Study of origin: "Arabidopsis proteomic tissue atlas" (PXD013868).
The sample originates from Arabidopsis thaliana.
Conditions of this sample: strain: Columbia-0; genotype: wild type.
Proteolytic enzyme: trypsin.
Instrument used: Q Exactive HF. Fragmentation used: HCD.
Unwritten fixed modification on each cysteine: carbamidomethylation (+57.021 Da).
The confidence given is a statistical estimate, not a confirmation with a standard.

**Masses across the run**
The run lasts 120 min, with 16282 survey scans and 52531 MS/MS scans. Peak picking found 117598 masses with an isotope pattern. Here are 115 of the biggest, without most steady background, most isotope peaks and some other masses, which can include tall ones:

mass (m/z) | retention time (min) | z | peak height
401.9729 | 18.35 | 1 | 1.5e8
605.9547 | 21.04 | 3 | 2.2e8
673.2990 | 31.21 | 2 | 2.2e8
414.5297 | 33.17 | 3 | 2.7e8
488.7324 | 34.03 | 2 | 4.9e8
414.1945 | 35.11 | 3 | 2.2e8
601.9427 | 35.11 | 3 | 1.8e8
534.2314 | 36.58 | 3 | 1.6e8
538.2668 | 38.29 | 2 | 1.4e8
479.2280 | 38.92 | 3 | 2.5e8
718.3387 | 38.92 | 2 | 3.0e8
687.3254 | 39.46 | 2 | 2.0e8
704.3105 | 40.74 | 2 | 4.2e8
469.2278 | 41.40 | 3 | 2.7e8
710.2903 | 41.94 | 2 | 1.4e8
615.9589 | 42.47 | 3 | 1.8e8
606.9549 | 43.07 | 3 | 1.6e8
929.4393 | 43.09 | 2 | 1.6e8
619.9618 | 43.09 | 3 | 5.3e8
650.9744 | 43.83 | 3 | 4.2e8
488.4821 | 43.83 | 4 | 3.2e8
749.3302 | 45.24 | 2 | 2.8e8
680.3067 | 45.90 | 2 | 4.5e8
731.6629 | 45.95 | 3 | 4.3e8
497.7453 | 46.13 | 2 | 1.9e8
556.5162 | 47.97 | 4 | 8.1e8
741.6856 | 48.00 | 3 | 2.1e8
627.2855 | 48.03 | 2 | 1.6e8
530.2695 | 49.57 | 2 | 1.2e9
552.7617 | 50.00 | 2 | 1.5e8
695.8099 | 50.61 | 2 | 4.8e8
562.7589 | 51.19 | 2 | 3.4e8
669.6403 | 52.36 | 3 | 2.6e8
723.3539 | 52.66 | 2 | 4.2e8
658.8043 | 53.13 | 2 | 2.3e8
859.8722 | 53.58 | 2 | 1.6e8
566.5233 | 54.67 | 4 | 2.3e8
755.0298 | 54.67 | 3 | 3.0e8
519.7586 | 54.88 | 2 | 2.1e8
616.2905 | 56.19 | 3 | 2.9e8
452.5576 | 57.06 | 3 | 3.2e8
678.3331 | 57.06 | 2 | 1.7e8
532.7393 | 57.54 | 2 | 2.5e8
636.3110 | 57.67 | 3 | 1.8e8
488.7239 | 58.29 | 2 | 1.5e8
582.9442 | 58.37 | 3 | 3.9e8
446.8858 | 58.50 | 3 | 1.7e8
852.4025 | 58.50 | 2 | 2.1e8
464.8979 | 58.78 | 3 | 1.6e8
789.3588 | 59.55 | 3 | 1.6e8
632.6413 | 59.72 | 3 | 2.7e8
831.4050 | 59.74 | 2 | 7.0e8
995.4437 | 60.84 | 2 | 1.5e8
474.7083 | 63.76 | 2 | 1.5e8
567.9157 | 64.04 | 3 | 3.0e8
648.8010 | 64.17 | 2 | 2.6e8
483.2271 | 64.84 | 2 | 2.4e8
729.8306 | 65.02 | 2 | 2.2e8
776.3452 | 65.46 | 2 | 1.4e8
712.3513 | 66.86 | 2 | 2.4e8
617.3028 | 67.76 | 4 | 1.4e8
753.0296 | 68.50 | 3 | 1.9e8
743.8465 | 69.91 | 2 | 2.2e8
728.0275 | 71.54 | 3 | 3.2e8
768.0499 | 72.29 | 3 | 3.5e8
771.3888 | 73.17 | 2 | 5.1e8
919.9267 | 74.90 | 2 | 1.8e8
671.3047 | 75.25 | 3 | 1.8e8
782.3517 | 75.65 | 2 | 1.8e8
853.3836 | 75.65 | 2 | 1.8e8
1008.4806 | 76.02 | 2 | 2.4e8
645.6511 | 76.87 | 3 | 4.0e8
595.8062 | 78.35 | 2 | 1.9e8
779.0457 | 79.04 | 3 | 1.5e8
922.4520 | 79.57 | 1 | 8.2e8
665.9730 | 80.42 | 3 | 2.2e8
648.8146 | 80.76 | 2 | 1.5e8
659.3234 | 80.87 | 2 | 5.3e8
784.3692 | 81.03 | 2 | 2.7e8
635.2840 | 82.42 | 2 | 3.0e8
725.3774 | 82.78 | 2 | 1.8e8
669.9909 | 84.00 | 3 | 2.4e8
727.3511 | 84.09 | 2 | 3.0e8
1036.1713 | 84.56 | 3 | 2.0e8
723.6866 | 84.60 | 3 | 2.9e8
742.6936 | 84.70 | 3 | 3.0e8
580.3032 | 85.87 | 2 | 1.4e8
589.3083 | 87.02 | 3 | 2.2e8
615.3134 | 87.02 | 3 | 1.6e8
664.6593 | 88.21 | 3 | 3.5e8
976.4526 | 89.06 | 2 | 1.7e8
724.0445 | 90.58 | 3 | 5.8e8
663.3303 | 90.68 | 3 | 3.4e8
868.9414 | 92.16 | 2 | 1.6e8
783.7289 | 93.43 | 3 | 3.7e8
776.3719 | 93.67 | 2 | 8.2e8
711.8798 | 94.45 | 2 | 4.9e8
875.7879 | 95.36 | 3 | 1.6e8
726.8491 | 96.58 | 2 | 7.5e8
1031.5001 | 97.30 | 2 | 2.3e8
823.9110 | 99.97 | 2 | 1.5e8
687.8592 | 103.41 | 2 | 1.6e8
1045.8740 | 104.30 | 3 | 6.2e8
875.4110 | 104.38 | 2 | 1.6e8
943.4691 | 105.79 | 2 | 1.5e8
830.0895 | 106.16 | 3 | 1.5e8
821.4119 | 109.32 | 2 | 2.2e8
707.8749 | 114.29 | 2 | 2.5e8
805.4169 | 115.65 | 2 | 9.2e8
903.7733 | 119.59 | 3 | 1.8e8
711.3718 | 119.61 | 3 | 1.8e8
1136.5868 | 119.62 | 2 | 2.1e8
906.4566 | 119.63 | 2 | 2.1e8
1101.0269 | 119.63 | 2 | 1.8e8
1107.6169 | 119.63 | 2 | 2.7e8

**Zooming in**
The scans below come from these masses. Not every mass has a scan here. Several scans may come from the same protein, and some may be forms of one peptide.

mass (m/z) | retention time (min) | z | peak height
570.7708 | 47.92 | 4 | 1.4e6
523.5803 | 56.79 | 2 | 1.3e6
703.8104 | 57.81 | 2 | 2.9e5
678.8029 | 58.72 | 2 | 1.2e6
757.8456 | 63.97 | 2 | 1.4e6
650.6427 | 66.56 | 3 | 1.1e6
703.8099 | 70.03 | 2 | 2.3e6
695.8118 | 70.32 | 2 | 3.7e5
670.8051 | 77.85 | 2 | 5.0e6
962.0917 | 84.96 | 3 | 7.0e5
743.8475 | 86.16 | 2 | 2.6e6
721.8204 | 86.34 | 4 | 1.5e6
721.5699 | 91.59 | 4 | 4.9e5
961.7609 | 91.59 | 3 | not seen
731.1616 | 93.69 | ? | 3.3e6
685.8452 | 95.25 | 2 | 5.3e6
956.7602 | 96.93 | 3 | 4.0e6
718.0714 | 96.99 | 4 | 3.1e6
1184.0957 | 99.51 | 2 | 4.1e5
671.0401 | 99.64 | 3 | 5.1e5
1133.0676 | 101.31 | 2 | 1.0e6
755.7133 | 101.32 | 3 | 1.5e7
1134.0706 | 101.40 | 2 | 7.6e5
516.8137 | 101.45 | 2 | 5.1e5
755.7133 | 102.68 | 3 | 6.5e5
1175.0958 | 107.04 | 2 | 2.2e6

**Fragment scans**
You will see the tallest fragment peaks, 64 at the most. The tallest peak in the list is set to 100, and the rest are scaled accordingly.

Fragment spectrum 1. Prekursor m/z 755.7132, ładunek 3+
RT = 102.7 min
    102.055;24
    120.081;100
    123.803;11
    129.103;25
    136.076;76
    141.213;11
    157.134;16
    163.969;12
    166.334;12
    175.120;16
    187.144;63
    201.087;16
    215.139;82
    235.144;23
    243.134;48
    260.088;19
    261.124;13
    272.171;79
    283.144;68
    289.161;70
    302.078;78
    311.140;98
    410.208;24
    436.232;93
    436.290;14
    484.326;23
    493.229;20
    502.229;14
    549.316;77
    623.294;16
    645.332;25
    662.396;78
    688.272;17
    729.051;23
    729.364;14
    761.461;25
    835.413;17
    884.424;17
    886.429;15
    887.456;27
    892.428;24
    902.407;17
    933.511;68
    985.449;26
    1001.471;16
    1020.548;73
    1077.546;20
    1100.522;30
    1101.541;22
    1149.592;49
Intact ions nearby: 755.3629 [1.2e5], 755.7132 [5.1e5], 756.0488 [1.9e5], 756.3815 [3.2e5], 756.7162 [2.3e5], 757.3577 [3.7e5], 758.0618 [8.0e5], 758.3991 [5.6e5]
Candidate peptides:
* DEDKAETLTLESGDVLLFGGR: confident
Source protein: DNA N(6)-methyladenine demethylase ALKBH1C (ALKBH1C, Q9LJH2)
Labelled peaks: E immonium (102.06) | F immonium (120.08) | y_1 (175.12) | internal-TL-CO (187.14) | internal-AE (201.09) | internal-TL (215.14) | internal-LE (243.13) | internal-SGD (260.09) | y_3 (289.16) | y_4 (436.23) | b_9-H2O++ (493.23) | b_9++ (502.23) | y_5 (549.32) | b_11++ (623.29) | y_6 (662.40) | b_6 (688.27) | y_7 (761.46) | b_8 (902.41) | y_9 (933.51) | b_9-H2O (985.45) | y_10 (1020.55) | y_11 (1149.59)

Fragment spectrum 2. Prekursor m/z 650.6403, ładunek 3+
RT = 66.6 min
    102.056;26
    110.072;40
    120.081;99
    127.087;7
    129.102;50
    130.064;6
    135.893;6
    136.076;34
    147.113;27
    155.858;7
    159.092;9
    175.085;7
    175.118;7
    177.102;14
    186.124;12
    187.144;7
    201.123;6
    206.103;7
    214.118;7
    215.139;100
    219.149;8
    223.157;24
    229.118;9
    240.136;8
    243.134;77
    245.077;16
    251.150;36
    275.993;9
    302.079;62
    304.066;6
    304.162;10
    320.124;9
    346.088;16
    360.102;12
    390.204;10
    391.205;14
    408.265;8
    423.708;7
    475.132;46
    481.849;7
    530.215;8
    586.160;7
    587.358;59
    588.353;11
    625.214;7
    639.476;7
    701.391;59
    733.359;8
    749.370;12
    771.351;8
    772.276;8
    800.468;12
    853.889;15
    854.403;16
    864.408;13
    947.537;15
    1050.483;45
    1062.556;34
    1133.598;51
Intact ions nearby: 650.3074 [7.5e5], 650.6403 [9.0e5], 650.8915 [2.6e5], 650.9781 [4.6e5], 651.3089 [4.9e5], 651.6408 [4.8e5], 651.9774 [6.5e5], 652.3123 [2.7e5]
Candidate peptides:
* LEDDDEVADFVNPNTKK selected as M+1: confident
Source protein: Glutamate--tRNA ligase, cytoplasmic (At5g26710, O82462)
Labelled peaks: E immonium (102.06) | F immonium (120.08) | y_1-H2O (129.10) | y_1 (147.11) | internal-VN-CO (186.12) | internal-EV-CO (201.12) | internal-VN (214.12) | a_2 (215.14) | internal-EV (229.12) | b_2 (243.13) | internal-ED (245.08) | internal-DDD (346.09) | internal-EDD (360.10) | internal-EDDD (475.13) | y_5 (587.36) | y_6 (701.39) | y_7 (800.47) | y_15++ (853.89) | y_8 (947.54) | y_9 (1062.56) | y_10 (1133.60)

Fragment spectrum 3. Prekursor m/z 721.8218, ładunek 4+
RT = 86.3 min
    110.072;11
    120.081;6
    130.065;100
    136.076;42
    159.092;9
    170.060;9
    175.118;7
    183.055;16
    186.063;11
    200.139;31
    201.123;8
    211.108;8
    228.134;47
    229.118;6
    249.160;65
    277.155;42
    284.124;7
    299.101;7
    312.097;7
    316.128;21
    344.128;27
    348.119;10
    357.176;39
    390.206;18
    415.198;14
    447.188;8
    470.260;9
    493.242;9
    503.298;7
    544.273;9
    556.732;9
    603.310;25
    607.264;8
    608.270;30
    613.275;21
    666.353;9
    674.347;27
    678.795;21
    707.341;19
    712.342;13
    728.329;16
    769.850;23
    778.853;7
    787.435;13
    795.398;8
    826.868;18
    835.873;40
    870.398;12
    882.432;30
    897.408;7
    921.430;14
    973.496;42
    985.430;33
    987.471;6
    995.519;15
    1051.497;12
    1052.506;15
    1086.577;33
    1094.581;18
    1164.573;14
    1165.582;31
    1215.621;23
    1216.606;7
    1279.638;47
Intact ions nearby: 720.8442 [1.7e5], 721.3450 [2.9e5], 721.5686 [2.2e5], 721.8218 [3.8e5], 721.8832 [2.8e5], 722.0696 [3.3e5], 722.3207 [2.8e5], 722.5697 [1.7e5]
Candidate peptides:
* HTNAYLDCHLMVTNPMDYVDQM[Oxidation]AK selected as M+1: probable
Source protein: ribulose-phosphate 3-epimerase (AT9943_LOCUS4496, A0A7G2E5Z7)
Labelled peaks: H immonium (110.07) | Y immonium (136.08) | y_2-H2O (200.14) | y_2-NH3 (201.12) | internal-PMD (344.13) | y_4 (493.24) | y_5-CH4SO (544.27) | b_9++ (556.73) | y_10++ (607.26) | y_5 (608.27) | b_10++ (613.28) | b_11++ (678.80) | y_6 (707.34) | b_12++ (728.33) | b_13-H2O++ (769.85) | b_13++ (778.85) | b_14-H2O++ (826.87) | b_14++ (835.87) | y_7 (870.40) | y_8-CH4SO (921.43) | y_8 (985.43)

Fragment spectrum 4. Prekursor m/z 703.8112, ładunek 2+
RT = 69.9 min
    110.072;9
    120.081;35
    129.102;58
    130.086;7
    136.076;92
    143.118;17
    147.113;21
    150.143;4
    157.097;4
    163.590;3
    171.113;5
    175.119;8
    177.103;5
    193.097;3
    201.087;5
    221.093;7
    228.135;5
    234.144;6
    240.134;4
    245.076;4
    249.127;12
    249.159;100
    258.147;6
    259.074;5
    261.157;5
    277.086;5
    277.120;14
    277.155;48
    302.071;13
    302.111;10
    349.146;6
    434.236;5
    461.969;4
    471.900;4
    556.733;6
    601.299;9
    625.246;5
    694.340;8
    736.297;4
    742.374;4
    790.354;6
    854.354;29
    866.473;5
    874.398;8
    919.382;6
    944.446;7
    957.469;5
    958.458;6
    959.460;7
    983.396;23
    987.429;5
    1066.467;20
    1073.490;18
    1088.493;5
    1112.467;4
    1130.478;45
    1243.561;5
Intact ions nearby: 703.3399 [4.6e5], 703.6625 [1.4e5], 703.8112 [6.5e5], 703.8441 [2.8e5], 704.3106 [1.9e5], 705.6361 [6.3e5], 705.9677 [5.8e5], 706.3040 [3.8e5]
Candidate peptides:
* YLFETQM[Oxidation]DESK: confident
Source protein: Small ribosomal subunit protein uS15c (At1g15810, A0A654EFC9)
Labelled peaks: F immonium (120.08) | y_1-H2O (129.10) | y_1-NH3 (130.09) | Y immonium (136.08) | y_1 (147.11) | y_2 (234.14) | internal-DE (245.08) | a_2 (249.16) | internal-LF (261.16) | internal-FE (277.12) | b_2 (277.16) | y_9-H2O++ (556.73) | y_5 (625.25) | y_7-CH4SO (790.35) | y_7 (854.35) | y_8 (983.40) | y_9-CH4SO (1066.47) | y_9-H2O (1112.47) | y_9 (1130.48) | y_10 (1243.56)

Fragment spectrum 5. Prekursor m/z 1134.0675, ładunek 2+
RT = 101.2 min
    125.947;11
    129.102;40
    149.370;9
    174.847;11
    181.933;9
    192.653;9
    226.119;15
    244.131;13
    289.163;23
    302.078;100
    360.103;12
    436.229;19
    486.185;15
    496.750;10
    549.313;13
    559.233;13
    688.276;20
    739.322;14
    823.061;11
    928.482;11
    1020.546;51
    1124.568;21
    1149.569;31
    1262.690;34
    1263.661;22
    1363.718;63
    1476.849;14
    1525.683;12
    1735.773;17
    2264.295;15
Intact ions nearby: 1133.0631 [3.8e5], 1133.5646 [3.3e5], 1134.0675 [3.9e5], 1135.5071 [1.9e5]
Candidate peptides:
* DEDKAETLTLESGDVLLFGGR selected as M+2: confident
Source protein: DNA N(6)-methyladenine demethylase ALKBH1C (ALKBH1C, Q9LJH2)
Labelled peaks: internal-DK (244.13) | y_3 (289.16) | b_3 (360.10) | y_4 (436.23) | y_5 (549.31) | b_5 (559.23) | b_6 (688.28) | y_10 (1020.55) | y_13 (1363.72)

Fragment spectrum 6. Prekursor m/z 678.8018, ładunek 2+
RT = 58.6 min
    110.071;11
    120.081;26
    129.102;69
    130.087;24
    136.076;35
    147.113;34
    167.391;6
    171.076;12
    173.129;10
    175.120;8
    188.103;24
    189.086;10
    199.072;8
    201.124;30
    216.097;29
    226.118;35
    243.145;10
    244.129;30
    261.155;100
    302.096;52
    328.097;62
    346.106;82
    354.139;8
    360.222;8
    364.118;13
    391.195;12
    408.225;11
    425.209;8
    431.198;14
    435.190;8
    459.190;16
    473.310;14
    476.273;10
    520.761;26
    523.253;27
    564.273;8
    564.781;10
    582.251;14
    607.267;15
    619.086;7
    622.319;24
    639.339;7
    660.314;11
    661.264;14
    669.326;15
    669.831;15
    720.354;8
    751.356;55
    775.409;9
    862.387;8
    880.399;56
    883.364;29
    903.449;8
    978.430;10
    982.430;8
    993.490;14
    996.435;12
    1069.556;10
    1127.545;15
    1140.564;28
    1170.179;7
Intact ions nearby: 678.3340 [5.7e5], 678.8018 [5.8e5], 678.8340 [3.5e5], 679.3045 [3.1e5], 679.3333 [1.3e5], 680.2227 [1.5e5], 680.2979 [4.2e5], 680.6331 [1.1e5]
Candidate peptides:
* ESM[Oxidation]LEEVDFNK: confident
Source protein: Uncharacterized aarF domain-containing protein kinase At5g05200, chloroplastic (At5g05200, Q9ASX5)
Labelled peaks: F immonium (120.08) | y_1-H2O (129.10) | y_1-NH3 (130.09) | y_1 (147.11) | a_2 (189.09) | b_2-H2O (199.07) | y_2-H2O (243.15) | y_2-NH3 (244.13) | y_2 (261.16) | b_3-H2O (346.11) | b_3 (364.12) | y_3-NH3 (391.20) | y_3 (408.23) | b_4-H2O (459.19) | y_4 (523.25) | y_5 (622.32) | y_6 (751.36) | y_7-H2O (862.39) | y_7 (880.40) | y_8 (993.49)

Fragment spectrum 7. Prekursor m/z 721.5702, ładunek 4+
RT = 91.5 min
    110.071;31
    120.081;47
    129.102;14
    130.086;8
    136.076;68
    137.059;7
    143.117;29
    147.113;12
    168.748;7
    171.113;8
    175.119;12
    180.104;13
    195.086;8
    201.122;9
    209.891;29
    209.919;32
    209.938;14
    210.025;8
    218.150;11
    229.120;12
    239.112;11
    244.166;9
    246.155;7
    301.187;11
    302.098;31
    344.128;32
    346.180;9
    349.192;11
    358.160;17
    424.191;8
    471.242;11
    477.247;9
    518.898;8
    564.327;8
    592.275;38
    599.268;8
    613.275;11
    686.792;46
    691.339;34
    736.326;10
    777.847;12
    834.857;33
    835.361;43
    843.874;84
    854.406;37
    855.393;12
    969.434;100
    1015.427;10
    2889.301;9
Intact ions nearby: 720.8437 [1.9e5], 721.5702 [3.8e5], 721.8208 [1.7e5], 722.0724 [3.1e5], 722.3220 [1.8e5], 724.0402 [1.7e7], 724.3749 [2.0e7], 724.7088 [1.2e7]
Candidate peptides:
* HTNAYLDCHLM[Oxidation]VTNPMDYVDQMAK: confident
Source protein: ribulose-phosphate 3-epimerase (AT9943_LOCUS4496, A0A7G2E5Z7)
Labelled peaks: H immonium (110.07) | y_1-H2O (129.10) | y_1-NH3 (130.09) | Y immonium (136.08) | y_1 (147.11) | y_2-NH3 (201.12) | y_2 (218.15) | internal-LD (229.12) | b_2 (239.11) | internal-PMD (344.13) | y_6++ (346.18) | y_3 (349.19) | b_4 (424.19) | y_4 (477.25) | y_5 (592.28) | y_10++ (599.27) | b_10++ (613.28) | b_11++ (686.79) | y_6 (691.34) | b_12++ (736.33) | b_13-H2O++ (777.85) | b_14-H2O++ (834.86) | b_14-NH3++ (835.36) | b_14++ (843.87) | y_7 (854.41) | y_8 (969.43) | b_17++ (1015.43)

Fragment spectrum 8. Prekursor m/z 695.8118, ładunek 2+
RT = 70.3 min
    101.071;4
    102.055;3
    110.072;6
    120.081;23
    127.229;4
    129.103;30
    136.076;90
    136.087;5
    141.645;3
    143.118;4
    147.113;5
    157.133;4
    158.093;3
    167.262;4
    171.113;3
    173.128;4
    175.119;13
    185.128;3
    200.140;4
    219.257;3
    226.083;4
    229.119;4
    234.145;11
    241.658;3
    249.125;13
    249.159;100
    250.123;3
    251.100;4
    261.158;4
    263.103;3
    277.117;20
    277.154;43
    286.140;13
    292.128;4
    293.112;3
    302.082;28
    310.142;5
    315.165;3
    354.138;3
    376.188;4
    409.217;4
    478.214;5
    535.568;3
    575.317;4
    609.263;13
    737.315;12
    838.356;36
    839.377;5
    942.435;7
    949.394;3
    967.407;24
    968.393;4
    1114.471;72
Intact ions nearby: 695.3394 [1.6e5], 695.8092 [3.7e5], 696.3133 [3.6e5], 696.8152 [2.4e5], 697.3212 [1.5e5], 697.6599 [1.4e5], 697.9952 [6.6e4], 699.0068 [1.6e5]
Compared with scan 4, this peptide measures about 16.00 Da lighter. The peaks in common include that scan's b_2, y_1 and y_2. Shifted by that mass: that scan's y_7 to 838.36, y_8 to 967.41, y_9 to 1114.47.
Candidate peptides:
* YLFETQMDESK: confident
Source protein: Small ribosomal subunit protein uS15c (At1g15810, A0A654EFC9)
Labelled peaks: Q immonium (101.07) | E immonium (102.06) | F immonium (120.08) | y_1-H2O (129.10) | Y immonium (136.08) | y_1 (147.11) | y_2 (234.15) | internal-FE-CO (249.13) | a_2 (249.16) | internal-LF (261.16) | internal-FE (277.12) | b_2 (277.15) | y_4 (478.21) | y_6 (737.32) | y_7 (838.36) | y_8-H2O (949.39) | y_8 (967.41) | y_9 (1114.47)

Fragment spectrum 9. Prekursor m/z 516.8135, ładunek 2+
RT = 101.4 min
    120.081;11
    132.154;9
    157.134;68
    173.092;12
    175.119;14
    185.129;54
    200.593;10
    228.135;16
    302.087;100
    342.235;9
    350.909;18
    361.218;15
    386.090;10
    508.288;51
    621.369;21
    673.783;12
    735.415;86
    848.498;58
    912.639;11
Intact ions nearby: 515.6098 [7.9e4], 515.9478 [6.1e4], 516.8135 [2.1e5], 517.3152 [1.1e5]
Candidate peptides:
* ALLNLFSVR: possible
* ALINLFSVR: possible
Source protein: Probable beta-D-xylosidase 7 (BXL7, Q9SGZ5)
Labelled peaks for the first candidate: F immonium (120.08) | a_2 (157.13) | y_1 (175.12) | b_2 (185.13) | internal-LN (228.14) | y_3 (361.22) | y_4 (508.29) | y_5 (621.37) | y_6 (735.42) | y_7 (848.50)

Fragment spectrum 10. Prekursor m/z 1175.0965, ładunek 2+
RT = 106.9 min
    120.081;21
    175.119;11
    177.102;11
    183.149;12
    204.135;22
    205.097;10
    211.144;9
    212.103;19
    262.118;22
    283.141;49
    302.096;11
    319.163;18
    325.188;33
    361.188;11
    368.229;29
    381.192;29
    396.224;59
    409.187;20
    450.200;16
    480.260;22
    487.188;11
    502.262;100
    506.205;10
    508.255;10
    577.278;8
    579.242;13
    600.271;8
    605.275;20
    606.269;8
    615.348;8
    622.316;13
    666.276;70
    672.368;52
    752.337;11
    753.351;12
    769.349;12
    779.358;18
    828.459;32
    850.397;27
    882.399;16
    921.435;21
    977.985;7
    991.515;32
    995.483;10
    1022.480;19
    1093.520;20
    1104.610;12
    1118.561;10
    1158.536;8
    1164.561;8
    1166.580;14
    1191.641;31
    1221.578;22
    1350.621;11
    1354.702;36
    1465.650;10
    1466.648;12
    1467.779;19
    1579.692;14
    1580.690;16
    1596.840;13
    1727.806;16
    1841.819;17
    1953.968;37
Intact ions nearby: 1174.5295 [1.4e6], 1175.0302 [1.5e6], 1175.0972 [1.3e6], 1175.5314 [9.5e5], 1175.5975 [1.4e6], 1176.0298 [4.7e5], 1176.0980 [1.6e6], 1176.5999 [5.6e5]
Candidate peptides:
* LPNAPEMEIYSLYGVGIPTER: confident
Source protein: Phospholipid:diacylglycerol acyltransferase 1 (PDAT1, Q9FNA9)
Labelled peaks: y_1 (175.12) | a_2 (183.15) | b_2 (211.14) | internal-PN (212.10) | internal-PNA (283.14) | b_3 (325.19) | a_4 (368.23) | b_4 (396.22) | internal-PEME (487.19) | y_4 (502.26) | internal-PEMEI (600.27) | y_5 (615.35) | b_6 (622.32) | y_6 (672.37) | b_7 (753.35) | y_8 (828.46) | b_8 (882.40) | y_9 (991.52) | b_9 (995.48) | y_10 (1104.61) | y_20++ (1118.56) | b_10 (1158.54) | prec-NH3++ (1166.58) | y_11 (1191.64) | y_12 (1354.70) | y_13 (1467.78) | y_14 (1596.84) | y_17 (1953.97)
Probably mixed in: GFGFVNFNDEGAATAAISEMDGK (2+), giving y_2 (204.14) | b_2 (205.10) | b_3 (262.12) | y_3 (319.16) | b_4 (409.19) | y_4 (450.20) | b_5 (508.26) | y_5 (579.24) | y_6 (666.28) | y_7 (779.36) | y_8 (850.40) | y_9 (921.44) | y_10 (1022.48) | y_11 (1093.52) | y_12 (1164.56) | y_13 (1221.58) | y_14 (1350.62) | y_15 (1465.65) | y_16 (1579.69)

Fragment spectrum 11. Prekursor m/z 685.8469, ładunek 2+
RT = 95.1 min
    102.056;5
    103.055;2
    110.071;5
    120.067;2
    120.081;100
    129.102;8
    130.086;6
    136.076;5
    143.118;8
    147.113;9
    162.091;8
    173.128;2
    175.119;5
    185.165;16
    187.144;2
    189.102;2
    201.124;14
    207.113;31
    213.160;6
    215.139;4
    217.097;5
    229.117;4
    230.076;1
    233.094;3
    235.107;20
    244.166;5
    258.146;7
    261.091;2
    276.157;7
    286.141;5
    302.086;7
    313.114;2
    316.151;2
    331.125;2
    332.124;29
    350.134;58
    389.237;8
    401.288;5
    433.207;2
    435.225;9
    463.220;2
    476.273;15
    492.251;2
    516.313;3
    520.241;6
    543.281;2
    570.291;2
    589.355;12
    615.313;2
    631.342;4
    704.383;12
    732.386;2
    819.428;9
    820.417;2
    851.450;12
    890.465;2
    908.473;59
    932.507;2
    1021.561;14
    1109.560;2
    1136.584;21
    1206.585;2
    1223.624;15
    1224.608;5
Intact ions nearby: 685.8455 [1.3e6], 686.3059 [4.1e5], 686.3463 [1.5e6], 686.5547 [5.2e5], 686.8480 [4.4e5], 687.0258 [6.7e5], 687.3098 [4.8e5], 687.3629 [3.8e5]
Candidate peptides:
* FSDLGFDLSLEK: confident
Source protein: Probable methyltransferase At1g29790 (CLSC5, Q8RWB7)
Labelled peaks: E immonium (102.06) | F immonium (120.08) | y_1-H2O (129.10) | y_1-NH3 (130.09) | y_1 (147.11) | internal-LS-CO (173.13) | internal-LS (201.12) | a_2 (207.11) | b_2-H2O (217.10) | internal-DL (229.12) | b_2 (235.11) | y_2-H2O (258.15) | y_2 (276.16) | internal-DLG (286.14) | internal-SDL (316.15) | b_3-H2O (332.12) | b_3 (350.13) | y_3 (389.24) | internal-DLGF (433.21) | a_4 (435.23) | b_4 (463.22) | y_4 (476.27) | b_5 (520.24) | y_5 (589.36) | y_6 (704.38) | y_7 (851.45) | y_8-H2O (890.47) | y_8 (908.47) | y_9 (1021.56) | y_10 (1136.58) | y_11 (1223.62)

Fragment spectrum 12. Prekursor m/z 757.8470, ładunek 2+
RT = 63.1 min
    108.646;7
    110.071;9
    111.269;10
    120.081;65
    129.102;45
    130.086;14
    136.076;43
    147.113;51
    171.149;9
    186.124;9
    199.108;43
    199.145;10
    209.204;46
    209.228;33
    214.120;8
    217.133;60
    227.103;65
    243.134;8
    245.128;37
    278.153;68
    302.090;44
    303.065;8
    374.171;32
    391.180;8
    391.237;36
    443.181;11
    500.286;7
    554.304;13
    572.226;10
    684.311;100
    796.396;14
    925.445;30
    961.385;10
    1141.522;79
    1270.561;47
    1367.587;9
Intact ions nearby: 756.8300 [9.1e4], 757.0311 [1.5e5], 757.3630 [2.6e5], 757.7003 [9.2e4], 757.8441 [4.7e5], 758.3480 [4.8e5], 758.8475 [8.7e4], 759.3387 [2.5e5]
Candidate peptides:
* FPESEENQYLMK: confident
Source protein: Exportin-2 (CAS, Q9ZPY7)
Labelled peaks: F immonium (120.08) | y_1-H2O (129.10) | y_1-NH3 (130.09) | Y immonium (136.08) | y_1 (147.11) | internal-PE-CO (199.11) | a_2 (217.13) | internal-PE (227.10) | b_2 (245.13) | y_2 (278.15) | b_3 (374.17) | y_3 (391.24) | internal-PESE (443.18) | y_4 (554.30) | y_11++ (684.31) | y_6 (796.40) | y_7 (925.45) | b_8 (961.39) | y_9 (1141.52) | y_10 (1270.56)

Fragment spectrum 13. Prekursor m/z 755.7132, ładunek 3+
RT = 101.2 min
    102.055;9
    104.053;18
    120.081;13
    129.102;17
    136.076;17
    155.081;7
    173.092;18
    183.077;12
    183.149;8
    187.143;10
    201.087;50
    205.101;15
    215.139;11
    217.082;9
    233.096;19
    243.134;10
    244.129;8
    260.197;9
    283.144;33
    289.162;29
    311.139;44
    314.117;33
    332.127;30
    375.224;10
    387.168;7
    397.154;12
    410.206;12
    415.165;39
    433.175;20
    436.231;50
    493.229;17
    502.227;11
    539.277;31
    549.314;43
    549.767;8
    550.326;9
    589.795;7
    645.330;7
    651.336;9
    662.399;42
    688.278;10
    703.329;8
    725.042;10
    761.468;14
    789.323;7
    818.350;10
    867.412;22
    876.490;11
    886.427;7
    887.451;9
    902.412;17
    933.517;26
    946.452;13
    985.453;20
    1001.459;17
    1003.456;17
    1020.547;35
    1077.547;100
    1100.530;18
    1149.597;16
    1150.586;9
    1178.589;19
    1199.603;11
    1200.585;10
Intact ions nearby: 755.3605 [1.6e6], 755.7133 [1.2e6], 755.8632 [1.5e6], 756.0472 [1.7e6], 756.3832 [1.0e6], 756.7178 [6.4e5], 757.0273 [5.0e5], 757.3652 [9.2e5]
Same precursor as scan 1, but 2 min earlier. The peaks in common include scan 1's y_3, y_4, y_5, y_6, y_7, y_9, y_10 and y_11.
Candidate peptides:
* DEDKAETLTLESGDVLLFGGR: confident
Source protein: DNA N(6)-methyladenine demethylase ALKBH1C (ALKBH1C, Q9LJH2)
Labelled peaks: E immonium (102.06) | F immonium (120.08) | a_2 (217.08) | y_3 (289.16) | y_4 (436.23) | b_9-H2O++ (493.23) | b_9++ (502.23) | y_5 (549.31) | b_10-H2O++ (549.77) | y_6 (662.40) | b_6 (688.28) | y_7 (761.47) | b_7 (789.32) | y_8 (876.49) | b_8 (902.41) | y_9 (933.52) | b_9-H2O (985.45) | b_9 (1003.46) | y_10 (1020.55) | y_11 (1149.60)
Probably mixed in: YFVVDAFTDSAFK (2+), giving b_2 (311.14) | b_3 (410.21) | y_8 (886.43) | y_9 (1001.46) | y_10 (1100.53)

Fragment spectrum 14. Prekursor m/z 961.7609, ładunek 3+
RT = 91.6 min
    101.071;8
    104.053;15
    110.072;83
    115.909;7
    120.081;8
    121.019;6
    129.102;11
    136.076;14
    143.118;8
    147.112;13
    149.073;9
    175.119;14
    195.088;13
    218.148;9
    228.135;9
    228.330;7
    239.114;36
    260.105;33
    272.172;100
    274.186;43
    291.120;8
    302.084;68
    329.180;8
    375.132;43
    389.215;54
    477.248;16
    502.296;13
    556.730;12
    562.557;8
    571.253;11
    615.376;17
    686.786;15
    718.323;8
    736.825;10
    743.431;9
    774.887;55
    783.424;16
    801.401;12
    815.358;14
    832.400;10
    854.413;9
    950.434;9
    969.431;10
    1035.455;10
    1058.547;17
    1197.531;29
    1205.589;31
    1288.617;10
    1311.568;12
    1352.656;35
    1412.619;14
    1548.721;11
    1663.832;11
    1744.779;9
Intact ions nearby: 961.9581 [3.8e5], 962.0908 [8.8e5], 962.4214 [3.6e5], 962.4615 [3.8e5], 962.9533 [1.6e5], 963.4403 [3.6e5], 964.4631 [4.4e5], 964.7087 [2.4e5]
The same neutral mass as scan 7, at another charge and at about the same time. The peaks in common include scan 7's b_2, b_11++, y_1, y_2, y_4, y_7 and y_8.
Candidate peptides:
* HTNAYLDCHLM[Oxidation]VTNPMDYVDQMAK: confident
Source protein: ribulose-phosphate 3-epimerase (AT9943_LOCUS4496, A0A7G2E5Z7)
Labelled peaks: Q immonium (101.07) | M immonium (104.05) | H immonium (110.07) | y_1-H2O (129.10) | Y immonium (136.08) | y_1 (147.11) | y_2 (218.15) | b_2 (239.11) | y_4 (477.25) | b_9++ (556.73) | b_11++ (686.79) | b_7 (815.36) | y_7 (854.41) | y_8 (969.43) | y_10 (1197.53) | y_11 (1311.57) | y_12 (1412.62)
Probably mixed in: MQDPVFM[Oxidation]DEAQLIDVR (2+), giving y_1 (175.12) | b_2 (260.11) | y_2 (274.19) | b_3 (375.13) | y_3 (389.22) | y_4 (502.30) | b_5 (571.25) | y_5 (615.38) | b_6 (718.32) | y_9 (1058.55)

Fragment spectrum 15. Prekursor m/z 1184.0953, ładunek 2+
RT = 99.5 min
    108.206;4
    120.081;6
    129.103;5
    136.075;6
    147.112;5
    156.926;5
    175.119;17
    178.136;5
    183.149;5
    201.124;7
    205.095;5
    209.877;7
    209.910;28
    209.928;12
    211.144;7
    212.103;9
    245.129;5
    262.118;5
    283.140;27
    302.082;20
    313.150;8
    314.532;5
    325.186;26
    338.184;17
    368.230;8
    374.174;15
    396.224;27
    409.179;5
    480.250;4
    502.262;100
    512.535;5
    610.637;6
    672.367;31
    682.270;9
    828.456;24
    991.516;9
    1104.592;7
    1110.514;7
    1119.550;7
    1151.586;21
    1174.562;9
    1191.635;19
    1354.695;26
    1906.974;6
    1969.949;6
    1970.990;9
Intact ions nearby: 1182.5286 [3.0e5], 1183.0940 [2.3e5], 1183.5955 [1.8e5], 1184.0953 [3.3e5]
Candidate peptides:
* LPNAPEM[Oxidation]EIYSLYGVGIPTER selected as M+2: confident
Source protein: Phospholipid:diacylglycerol acyltransferase 1 (PDAT1, Q9FNA9)
Labelled peaks: Y immonium (136.08) | y_1 (175.12) | a_2 (183.15) | internal-SL (201.12) | b_2 (211.14) | internal-PN (212.10) | internal-PNA (283.14) | b_3 (325.19) | a_4 (368.23) | b_4 (396.22) | y_4 (502.26) | y_6 (672.37) | y_8 (828.46) | y_9 (991.52) | y_10 (1104.59) | y_11 (1191.64) | y_12 (1354.70) | y_17 (1969.95)

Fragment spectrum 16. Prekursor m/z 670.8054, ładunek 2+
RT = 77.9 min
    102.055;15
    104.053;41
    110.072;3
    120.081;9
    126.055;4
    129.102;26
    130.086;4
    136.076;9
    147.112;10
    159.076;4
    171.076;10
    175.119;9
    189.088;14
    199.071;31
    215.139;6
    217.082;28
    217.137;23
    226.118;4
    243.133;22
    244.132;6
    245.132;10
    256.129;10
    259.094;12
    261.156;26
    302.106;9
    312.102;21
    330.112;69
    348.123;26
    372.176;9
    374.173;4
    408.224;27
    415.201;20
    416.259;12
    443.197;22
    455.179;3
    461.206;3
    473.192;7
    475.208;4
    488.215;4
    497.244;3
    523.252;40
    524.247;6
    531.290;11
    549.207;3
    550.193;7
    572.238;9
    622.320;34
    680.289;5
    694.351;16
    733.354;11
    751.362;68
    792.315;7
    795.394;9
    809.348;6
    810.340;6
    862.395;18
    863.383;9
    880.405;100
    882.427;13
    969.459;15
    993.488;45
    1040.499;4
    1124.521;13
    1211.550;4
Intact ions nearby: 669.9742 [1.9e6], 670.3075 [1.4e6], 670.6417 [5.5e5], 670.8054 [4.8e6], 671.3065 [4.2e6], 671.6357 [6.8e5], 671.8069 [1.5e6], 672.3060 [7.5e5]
Relative to scan 6, the neutral mass is about 15.99 Da lighter. The peaks in common include scan 6's y_1, y_2, y_3, y_4, y_5, y_6, y_7 and y_8. Shifted by that mass: that scan's b_3 to 348.12.
Candidate peptides:
* ESMLEEVDFNK: confident
Source protein: Uncharacterized aarF domain-containing protein kinase At5g05200, chloroplastic (At5g05200, Q9ASX5)
Labelled peaks: a_1 (102.06) | M immonium (104.05) | F immonium (120.08) | y_1-H2O (129.10) | y_1-NH3 (130.09) | y_1 (147.11) | a_2 (189.09) | b_2-H2O (199.07) | internal-LE-CO (215.14) | b_2 (217.08) | internal-ML-CO (217.14) | internal-LE (243.13) | y_2-NH3 (244.13) | internal-ML (245.13) | internal-EE (259.09) | y_2 (261.16) | b_3-H2O (330.11) | b_3 (348.12) | internal-LEE (372.18) | internal-MLE (374.17) | y_3 (408.22) | b_4-H2O (443.20) | b_4 (461.21) | y_8++ (497.24) | y_4 (523.25) | b_5-H2O (572.24) | y_5 (622.32) | y_6-H2O (733.35) | y_6 (751.36) | y_7-H2O (862.40) | y_7-NH3 (863.38) | y_7 (880.41) | y_8 (993.49) | y_9 (1124.52) | y_10 (1211.55)
Probably mixed in: QHEGDLEASASSTYDLQR (3+), giving y_1 (175.12) | y_3 (416.26) | y_4 (531.29) | y_5 (694.35) | y_6 (795.39) | b_7 (809.35) | y_7 (882.43) | y_8 (969.46) | y_9 (1040.50)

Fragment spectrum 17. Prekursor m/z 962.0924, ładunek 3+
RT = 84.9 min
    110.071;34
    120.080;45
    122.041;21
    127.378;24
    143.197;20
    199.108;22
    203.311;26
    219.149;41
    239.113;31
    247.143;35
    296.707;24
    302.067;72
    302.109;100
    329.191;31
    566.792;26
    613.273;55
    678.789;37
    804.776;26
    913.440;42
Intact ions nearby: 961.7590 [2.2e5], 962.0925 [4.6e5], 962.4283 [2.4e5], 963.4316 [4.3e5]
Candidate peptides:
* HTNAYLDCHLMVTNPM[Oxidation]DYVDQMAK selected as M+1: unlikely
* HTNAYLDCHLMVTNPMDYVDQM[Oxidation]AK selected as M+1: unlikely
Source protein: ribulose-phosphate 3-epimerase (AT9943_LOCUS4496, A0A7G2E5Z7), if the peptide is right
Labelled peaks for the first candidate: H immonium (110.07) | b_2 (239.11) | b_10++ (613.27) | b_11++ (678.79)

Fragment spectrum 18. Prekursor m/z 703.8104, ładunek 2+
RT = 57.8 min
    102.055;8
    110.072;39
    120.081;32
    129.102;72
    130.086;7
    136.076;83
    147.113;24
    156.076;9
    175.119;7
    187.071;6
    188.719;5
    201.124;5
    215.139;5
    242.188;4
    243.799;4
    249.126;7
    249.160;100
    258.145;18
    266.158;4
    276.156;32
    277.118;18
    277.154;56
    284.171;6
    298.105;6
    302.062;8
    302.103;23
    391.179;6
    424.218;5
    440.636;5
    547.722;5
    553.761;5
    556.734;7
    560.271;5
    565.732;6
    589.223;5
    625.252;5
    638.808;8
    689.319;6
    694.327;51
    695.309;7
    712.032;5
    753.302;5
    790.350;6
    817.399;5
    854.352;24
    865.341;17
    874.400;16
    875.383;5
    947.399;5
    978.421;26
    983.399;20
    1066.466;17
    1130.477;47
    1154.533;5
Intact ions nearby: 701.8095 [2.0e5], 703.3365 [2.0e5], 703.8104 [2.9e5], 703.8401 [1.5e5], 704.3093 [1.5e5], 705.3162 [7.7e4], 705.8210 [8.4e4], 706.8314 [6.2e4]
The same precursor as scan 4, but 12 min earlier. The peaks in common include that scan's b_2, y_1, y_5, y_7, y_8 and y_9.
Candidate peptides:
* YLFETQM[Oxidation]DESK: probable
Source protein: Small ribosomal subunit protein uS15c (At1g15810, A0A654EFC9)
Labelled peaks: E immonium (102.06) | F immonium (120.08) | y_1-H2O (129.10) | y_1-NH3 (130.09) | Y immonium (136.08) | y_1 (147.11) | a_2 (249.16) | internal-FE (277.12) | b_2 (277.15) | b_3 (424.22) | y_9-H2O++ (556.73) | y_9++ (565.73) | y_5 (625.25) | prec-NH3++ (695.31) | y_6 (753.30) | y_7-CH4SO (790.35) | y_7 (854.35) | y_8 (983.40) | y_9-CH4SO (1066.47) | y_9 (1130.48)

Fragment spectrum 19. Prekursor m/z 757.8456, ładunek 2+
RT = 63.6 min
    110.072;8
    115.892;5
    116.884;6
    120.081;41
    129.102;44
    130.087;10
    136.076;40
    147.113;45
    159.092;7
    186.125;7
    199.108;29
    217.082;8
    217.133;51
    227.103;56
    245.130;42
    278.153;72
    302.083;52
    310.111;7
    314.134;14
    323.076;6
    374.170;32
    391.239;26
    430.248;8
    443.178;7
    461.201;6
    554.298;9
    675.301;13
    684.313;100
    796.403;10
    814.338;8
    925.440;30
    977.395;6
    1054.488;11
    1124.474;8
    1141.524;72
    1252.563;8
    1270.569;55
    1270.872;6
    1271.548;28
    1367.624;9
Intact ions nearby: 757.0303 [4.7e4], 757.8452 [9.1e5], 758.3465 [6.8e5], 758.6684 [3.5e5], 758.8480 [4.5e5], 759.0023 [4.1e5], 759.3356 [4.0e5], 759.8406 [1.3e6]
Same precursor as scan 12. Recurring here: scan 12's y_2, y_3, y_4, y_6, y_7, y_9, y_10 and y_11++.
Candidate peptides:
* FPESEENQYLMK: confident
Source protein: Exportin-2 (CAS, Q9ZPY7)
Labelled peaks: F immonium (120.08) | y_1-H2O (129.10) | y_1-NH3 (130.09) | Y immonium (136.08) | y_1 (147.11) | internal-PE-CO (199.11) | internal-ES (217.08) | a_2 (217.13) | internal-PE (227.10) | b_2 (245.13) | y_2 (278.15) | internal-PES (314.13) | b_3 (374.17) | y_3 (391.24) | internal-PESE (443.18) | b_4 (461.20) | y_4 (554.30) | y_11-H2O++ (675.30) | y_11++ (684.31) | y_6 (796.40) | y_7 (925.44) | y_8 (1054.49) | b_9 (1124.47) | y_9 (1141.52) | y_10-H2O (1252.56) | y_10 (1270.57) | y_11 (1367.62)

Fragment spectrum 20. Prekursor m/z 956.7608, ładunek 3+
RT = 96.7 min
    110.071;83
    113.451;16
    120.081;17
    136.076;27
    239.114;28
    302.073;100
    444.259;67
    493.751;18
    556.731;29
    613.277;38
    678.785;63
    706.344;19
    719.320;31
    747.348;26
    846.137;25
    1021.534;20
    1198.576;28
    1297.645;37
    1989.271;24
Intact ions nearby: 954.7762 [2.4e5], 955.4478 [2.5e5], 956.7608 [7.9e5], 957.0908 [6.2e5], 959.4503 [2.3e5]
Candidate peptides:
* HTNAYLDCHLMVTNPMDYVDQMAK selected as M+1: possible
Source protein: ribulose-phosphate 3-epimerase (AT9943_LOCUS4496, A0A7G2E5Z7), if the peptide is right
Labelled peaks: H immonium (110.07) | Y immonium (136.08) | b_2 (239.11) | b_9++ (556.73) | b_10++ (613.28) | b_11++ (678.79) | b_12-H2O++ (719.32) | y_13-H2O++ (747.35)

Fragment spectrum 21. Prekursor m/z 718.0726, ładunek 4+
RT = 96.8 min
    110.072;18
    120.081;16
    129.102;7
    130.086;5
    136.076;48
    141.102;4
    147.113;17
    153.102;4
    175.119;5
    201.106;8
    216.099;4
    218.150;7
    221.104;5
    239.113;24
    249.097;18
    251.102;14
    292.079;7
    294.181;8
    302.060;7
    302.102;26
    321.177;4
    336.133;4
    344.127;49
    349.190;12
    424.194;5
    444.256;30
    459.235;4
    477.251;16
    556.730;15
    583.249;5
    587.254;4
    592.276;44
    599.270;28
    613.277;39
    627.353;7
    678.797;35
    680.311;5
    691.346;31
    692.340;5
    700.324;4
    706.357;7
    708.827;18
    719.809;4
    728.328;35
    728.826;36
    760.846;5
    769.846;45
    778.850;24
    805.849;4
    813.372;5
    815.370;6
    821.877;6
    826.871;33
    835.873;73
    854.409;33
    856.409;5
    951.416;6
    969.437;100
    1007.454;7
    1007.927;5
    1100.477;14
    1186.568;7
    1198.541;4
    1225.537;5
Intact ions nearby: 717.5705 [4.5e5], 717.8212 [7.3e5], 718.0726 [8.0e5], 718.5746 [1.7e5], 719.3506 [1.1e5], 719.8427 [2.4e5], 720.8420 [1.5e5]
Candidate peptides:
* HTNAYLDCHLMVTNPMDYVDQMAK selected as M+2: confident
Source protein: ribulose-phosphate 3-epimerase (AT9943_LOCUS4496, A0A7G2E5Z7)
Labelled peaks: H immonium (110.07) | y_1-H2O (129.10) | y_1-NH3 (130.09) | Y immonium (136.08) | y_1 (147.11) | internal-TN (216.10) | y_2 (218.15) | b_2-H2O (221.10) | b_2 (239.11) | b_3-NH3 (336.13) | internal-PMD (344.13) | y_3 (349.19) | b_4 (424.19) | y_4-H2O (459.24) | y_4 (477.25) | b_9++ (556.73) | b_5 (587.25) | y_5 (592.28) | y_10++ (599.27) | b_10++ (613.28) | b_11++ (678.80) | y_6 (691.35) | b_12-NH3++ (719.81) | b_12++ (728.33) | b_12++ iso1 (728.83) | b_13-H2O++ (769.85) | b_13++ (778.85) | b_7 (815.37) | y_14++ (821.88) | b_14-H2O++ (826.87) | b_14++ (835.87) | y_7 (854.41) | y_8-H2O (951.42) | y_8 (969.44) | y_9 (1100.48) | b_10 (1225.54)

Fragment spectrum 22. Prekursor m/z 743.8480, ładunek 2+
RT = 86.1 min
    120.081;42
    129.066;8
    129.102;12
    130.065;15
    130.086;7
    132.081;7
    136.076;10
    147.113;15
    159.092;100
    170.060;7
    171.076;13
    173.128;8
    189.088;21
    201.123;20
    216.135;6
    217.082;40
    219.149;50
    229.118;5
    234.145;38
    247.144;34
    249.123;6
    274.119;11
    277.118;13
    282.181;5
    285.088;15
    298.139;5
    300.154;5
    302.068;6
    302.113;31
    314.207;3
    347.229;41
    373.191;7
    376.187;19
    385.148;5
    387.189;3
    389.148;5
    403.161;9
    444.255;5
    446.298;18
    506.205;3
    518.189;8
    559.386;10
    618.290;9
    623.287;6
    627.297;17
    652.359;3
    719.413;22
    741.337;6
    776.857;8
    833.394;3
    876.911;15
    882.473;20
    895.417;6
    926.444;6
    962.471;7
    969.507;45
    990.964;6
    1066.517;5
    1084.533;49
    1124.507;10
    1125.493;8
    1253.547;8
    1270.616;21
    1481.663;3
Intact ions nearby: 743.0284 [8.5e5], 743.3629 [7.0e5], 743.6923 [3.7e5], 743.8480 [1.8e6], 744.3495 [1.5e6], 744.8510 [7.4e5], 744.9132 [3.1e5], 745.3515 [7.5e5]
Candidate peptides:
* TDWDSYCLVLSK: confident
Source protein: Small ribosomal subunit protein uS15c (At1g15810, A0A654EFC9)
Labelled peaks: y_1-H2O (129.10) | y_1-NH3 (130.09) | Y immonium (136.08) | y_1 (147.11) | W immonium (159.09) | internal-LS-CO (173.13) | a_2 (189.09) | internal-LS (201.12) | y_2-H2O (216.14) | b_2 (217.08) | y_2 (234.15) | internal-DW-CO (274.12) | internal-DW (302.11) | y_3 (347.23) | internal-CLV (373.19) | b_3-H2O (385.15) | internal-WDS (389.15) | b_3 (403.16) | y_4 (446.30) | b_4 (518.19) | y_5 (559.39) | y_10-NH3++ (627.30) | y_6 (719.41) | y_7 (882.47) | y_8 (969.51) | y_9-H2O (1066.52) | y_9 (1084.53) | b_10 (1253.55) | y_10 (1270.62)

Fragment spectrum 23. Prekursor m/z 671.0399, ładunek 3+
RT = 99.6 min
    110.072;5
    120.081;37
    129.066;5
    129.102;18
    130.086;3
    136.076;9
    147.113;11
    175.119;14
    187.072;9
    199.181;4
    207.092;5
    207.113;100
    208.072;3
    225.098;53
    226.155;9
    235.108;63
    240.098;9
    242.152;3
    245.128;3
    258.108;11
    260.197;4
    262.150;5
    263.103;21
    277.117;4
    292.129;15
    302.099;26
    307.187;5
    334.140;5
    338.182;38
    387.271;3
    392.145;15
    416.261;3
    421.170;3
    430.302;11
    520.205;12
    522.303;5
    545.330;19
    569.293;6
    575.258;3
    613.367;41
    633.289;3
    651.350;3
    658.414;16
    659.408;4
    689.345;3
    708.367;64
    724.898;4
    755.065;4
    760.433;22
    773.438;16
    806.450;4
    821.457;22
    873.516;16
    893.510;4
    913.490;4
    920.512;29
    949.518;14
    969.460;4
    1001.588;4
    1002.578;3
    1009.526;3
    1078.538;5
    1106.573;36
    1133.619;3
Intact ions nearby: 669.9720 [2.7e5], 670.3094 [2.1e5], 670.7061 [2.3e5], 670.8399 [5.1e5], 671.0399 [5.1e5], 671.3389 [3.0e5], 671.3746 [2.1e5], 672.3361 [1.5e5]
Candidate peptides:
* SHIPKPFAMQLFPELVR selected as M+1: confident
Source protein: Exportin-2 (CAS, Q9ZPY7)
Labelled peaks: H immonium (110.07) | F immonium (120.08) | y_1 (175.12) | b_2-H2O (207.09) | b_2 (225.10) | y_5++ (307.19) | b_3 (338.18) | y_3 (387.27) | b_10++ (569.29) | y_5 (613.37) | y_6 (760.43) | y_7 (873.52) | y_15++ (893.51) | y_8 (1001.59) | b_9 (1009.53)

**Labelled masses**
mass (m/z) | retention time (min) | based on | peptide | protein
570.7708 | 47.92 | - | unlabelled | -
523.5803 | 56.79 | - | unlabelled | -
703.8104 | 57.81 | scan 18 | YLFETQM[Oxidation]DESK | Small ribosomal subunit protein uS15c (A0A654EFC9)
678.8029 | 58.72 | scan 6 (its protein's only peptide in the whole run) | ESM[Oxidation]LEEVDFNK | At5g05200 (rests on one peptide)
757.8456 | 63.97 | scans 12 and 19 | FPESEENQYLMK | CAS
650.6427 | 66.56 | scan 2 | LEDDDEVADFVNPNTKK selected as M+1 | At5g26710
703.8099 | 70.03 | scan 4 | YLFETQM[Oxidation]DESK | Small ribosomal subunit protein uS15c (A0A654EFC9)
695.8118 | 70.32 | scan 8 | YLFETQMDESK | Small ribosomal subunit protein uS15c (A0A654EFC9)
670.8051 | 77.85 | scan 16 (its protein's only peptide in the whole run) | ESMLEEVDFNK | At5g05200 (rests on one peptide)
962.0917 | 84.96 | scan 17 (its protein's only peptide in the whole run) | HTNAYLDCHLMVTNPM[Oxidation]DYVDQMAK selected as M+1 (only a guess) | ribulose-phosphate 3-epimerase (A0A7G2E5Z7), if the peptide is right (rests on one peptide)
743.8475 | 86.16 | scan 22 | TDWDSYCLVLSK | Small ribosomal subunit protein uS15c (A0A654EFC9)
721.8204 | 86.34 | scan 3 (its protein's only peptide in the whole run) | HTNAYLDCHLMVTNPMDYVDQM[Oxidation]AK selected as M+1 | ribulose-phosphate 3-epimerase (A0A7G2E5Z7) (rests on one peptide)
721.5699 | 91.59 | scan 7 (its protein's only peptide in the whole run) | HTNAYLDCHLM[Oxidation]VTNPMDYVDQMAK | ribulose-phosphate 3-epimerase (A0A7G2E5Z7) (rests on one peptide)
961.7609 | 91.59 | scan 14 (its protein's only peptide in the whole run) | HTNAYLDCHLM[Oxidation]VTNPMDYVDQMAK | ribulose-phosphate 3-epimerase (A0A7G2E5Z7) (rests on one peptide)
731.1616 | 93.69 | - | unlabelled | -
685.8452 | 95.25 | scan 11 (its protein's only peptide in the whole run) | FSDLGFDLSLEK | CLSC5 (rests on one peptide)
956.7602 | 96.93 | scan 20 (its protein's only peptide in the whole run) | HTNAYLDCHLMVTNPMDYVDQMAK selected as M+1 (uncertain) | ribulose-phosphate 3-epimerase (A0A7G2E5Z7), if the peptide is right (rests on one peptide)
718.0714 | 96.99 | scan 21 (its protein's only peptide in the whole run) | HTNAYLDCHLMVTNPMDYVDQMAK selected as M+2 | ribulose-phosphate 3-epimerase (A0A7G2E5Z7) (rests on one peptide)
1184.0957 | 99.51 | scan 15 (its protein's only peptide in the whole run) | LPNAPEM[Oxidation]EIYSLYGVGIPTER selected as M+2 | PDAT1 (rests on one peptide)
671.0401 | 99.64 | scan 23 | SHIPKPFAMQLFPELVR selected as M+1 | CAS
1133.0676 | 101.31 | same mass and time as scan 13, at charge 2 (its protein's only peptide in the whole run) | DEDKAETLTLESGDVLLFGGR | ALKBH1C (rests on one peptide)
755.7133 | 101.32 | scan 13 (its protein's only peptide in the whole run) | DEDKAETLTLESGDVLLFGGR | ALKBH1C (rests on one peptide)
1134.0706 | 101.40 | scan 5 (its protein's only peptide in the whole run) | DEDKAETLTLESGDVLLFGGR selected as M+2 | ALKBH1C (rests on one peptide)
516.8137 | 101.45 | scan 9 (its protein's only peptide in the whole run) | ALLNLFSVR (I or L uncertain) | BXL7 (rests on one peptide)
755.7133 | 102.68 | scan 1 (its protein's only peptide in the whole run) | DEDKAETLTLESGDVLLFGGR | ALKBH1C (rests on one peptide)
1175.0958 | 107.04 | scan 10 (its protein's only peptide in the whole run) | LPNAPEMEIYSLYGVGIPTER | PDAT1 (rests on one peptide)

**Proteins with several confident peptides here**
- Scans 4, 8, 18 and 22: 2 peptides of Small ribosomal subunit protein uS15c (At1g15810, A0A654EFC9). These scans cover residues 193-203 and 397-408 of its 419 residues.
- Scans 12, 19 and 23: 2 peptides of Exportin-2 (CAS, Q9ZPY7). These scans cover residues 497-513 and 568-579 of its 972 residues.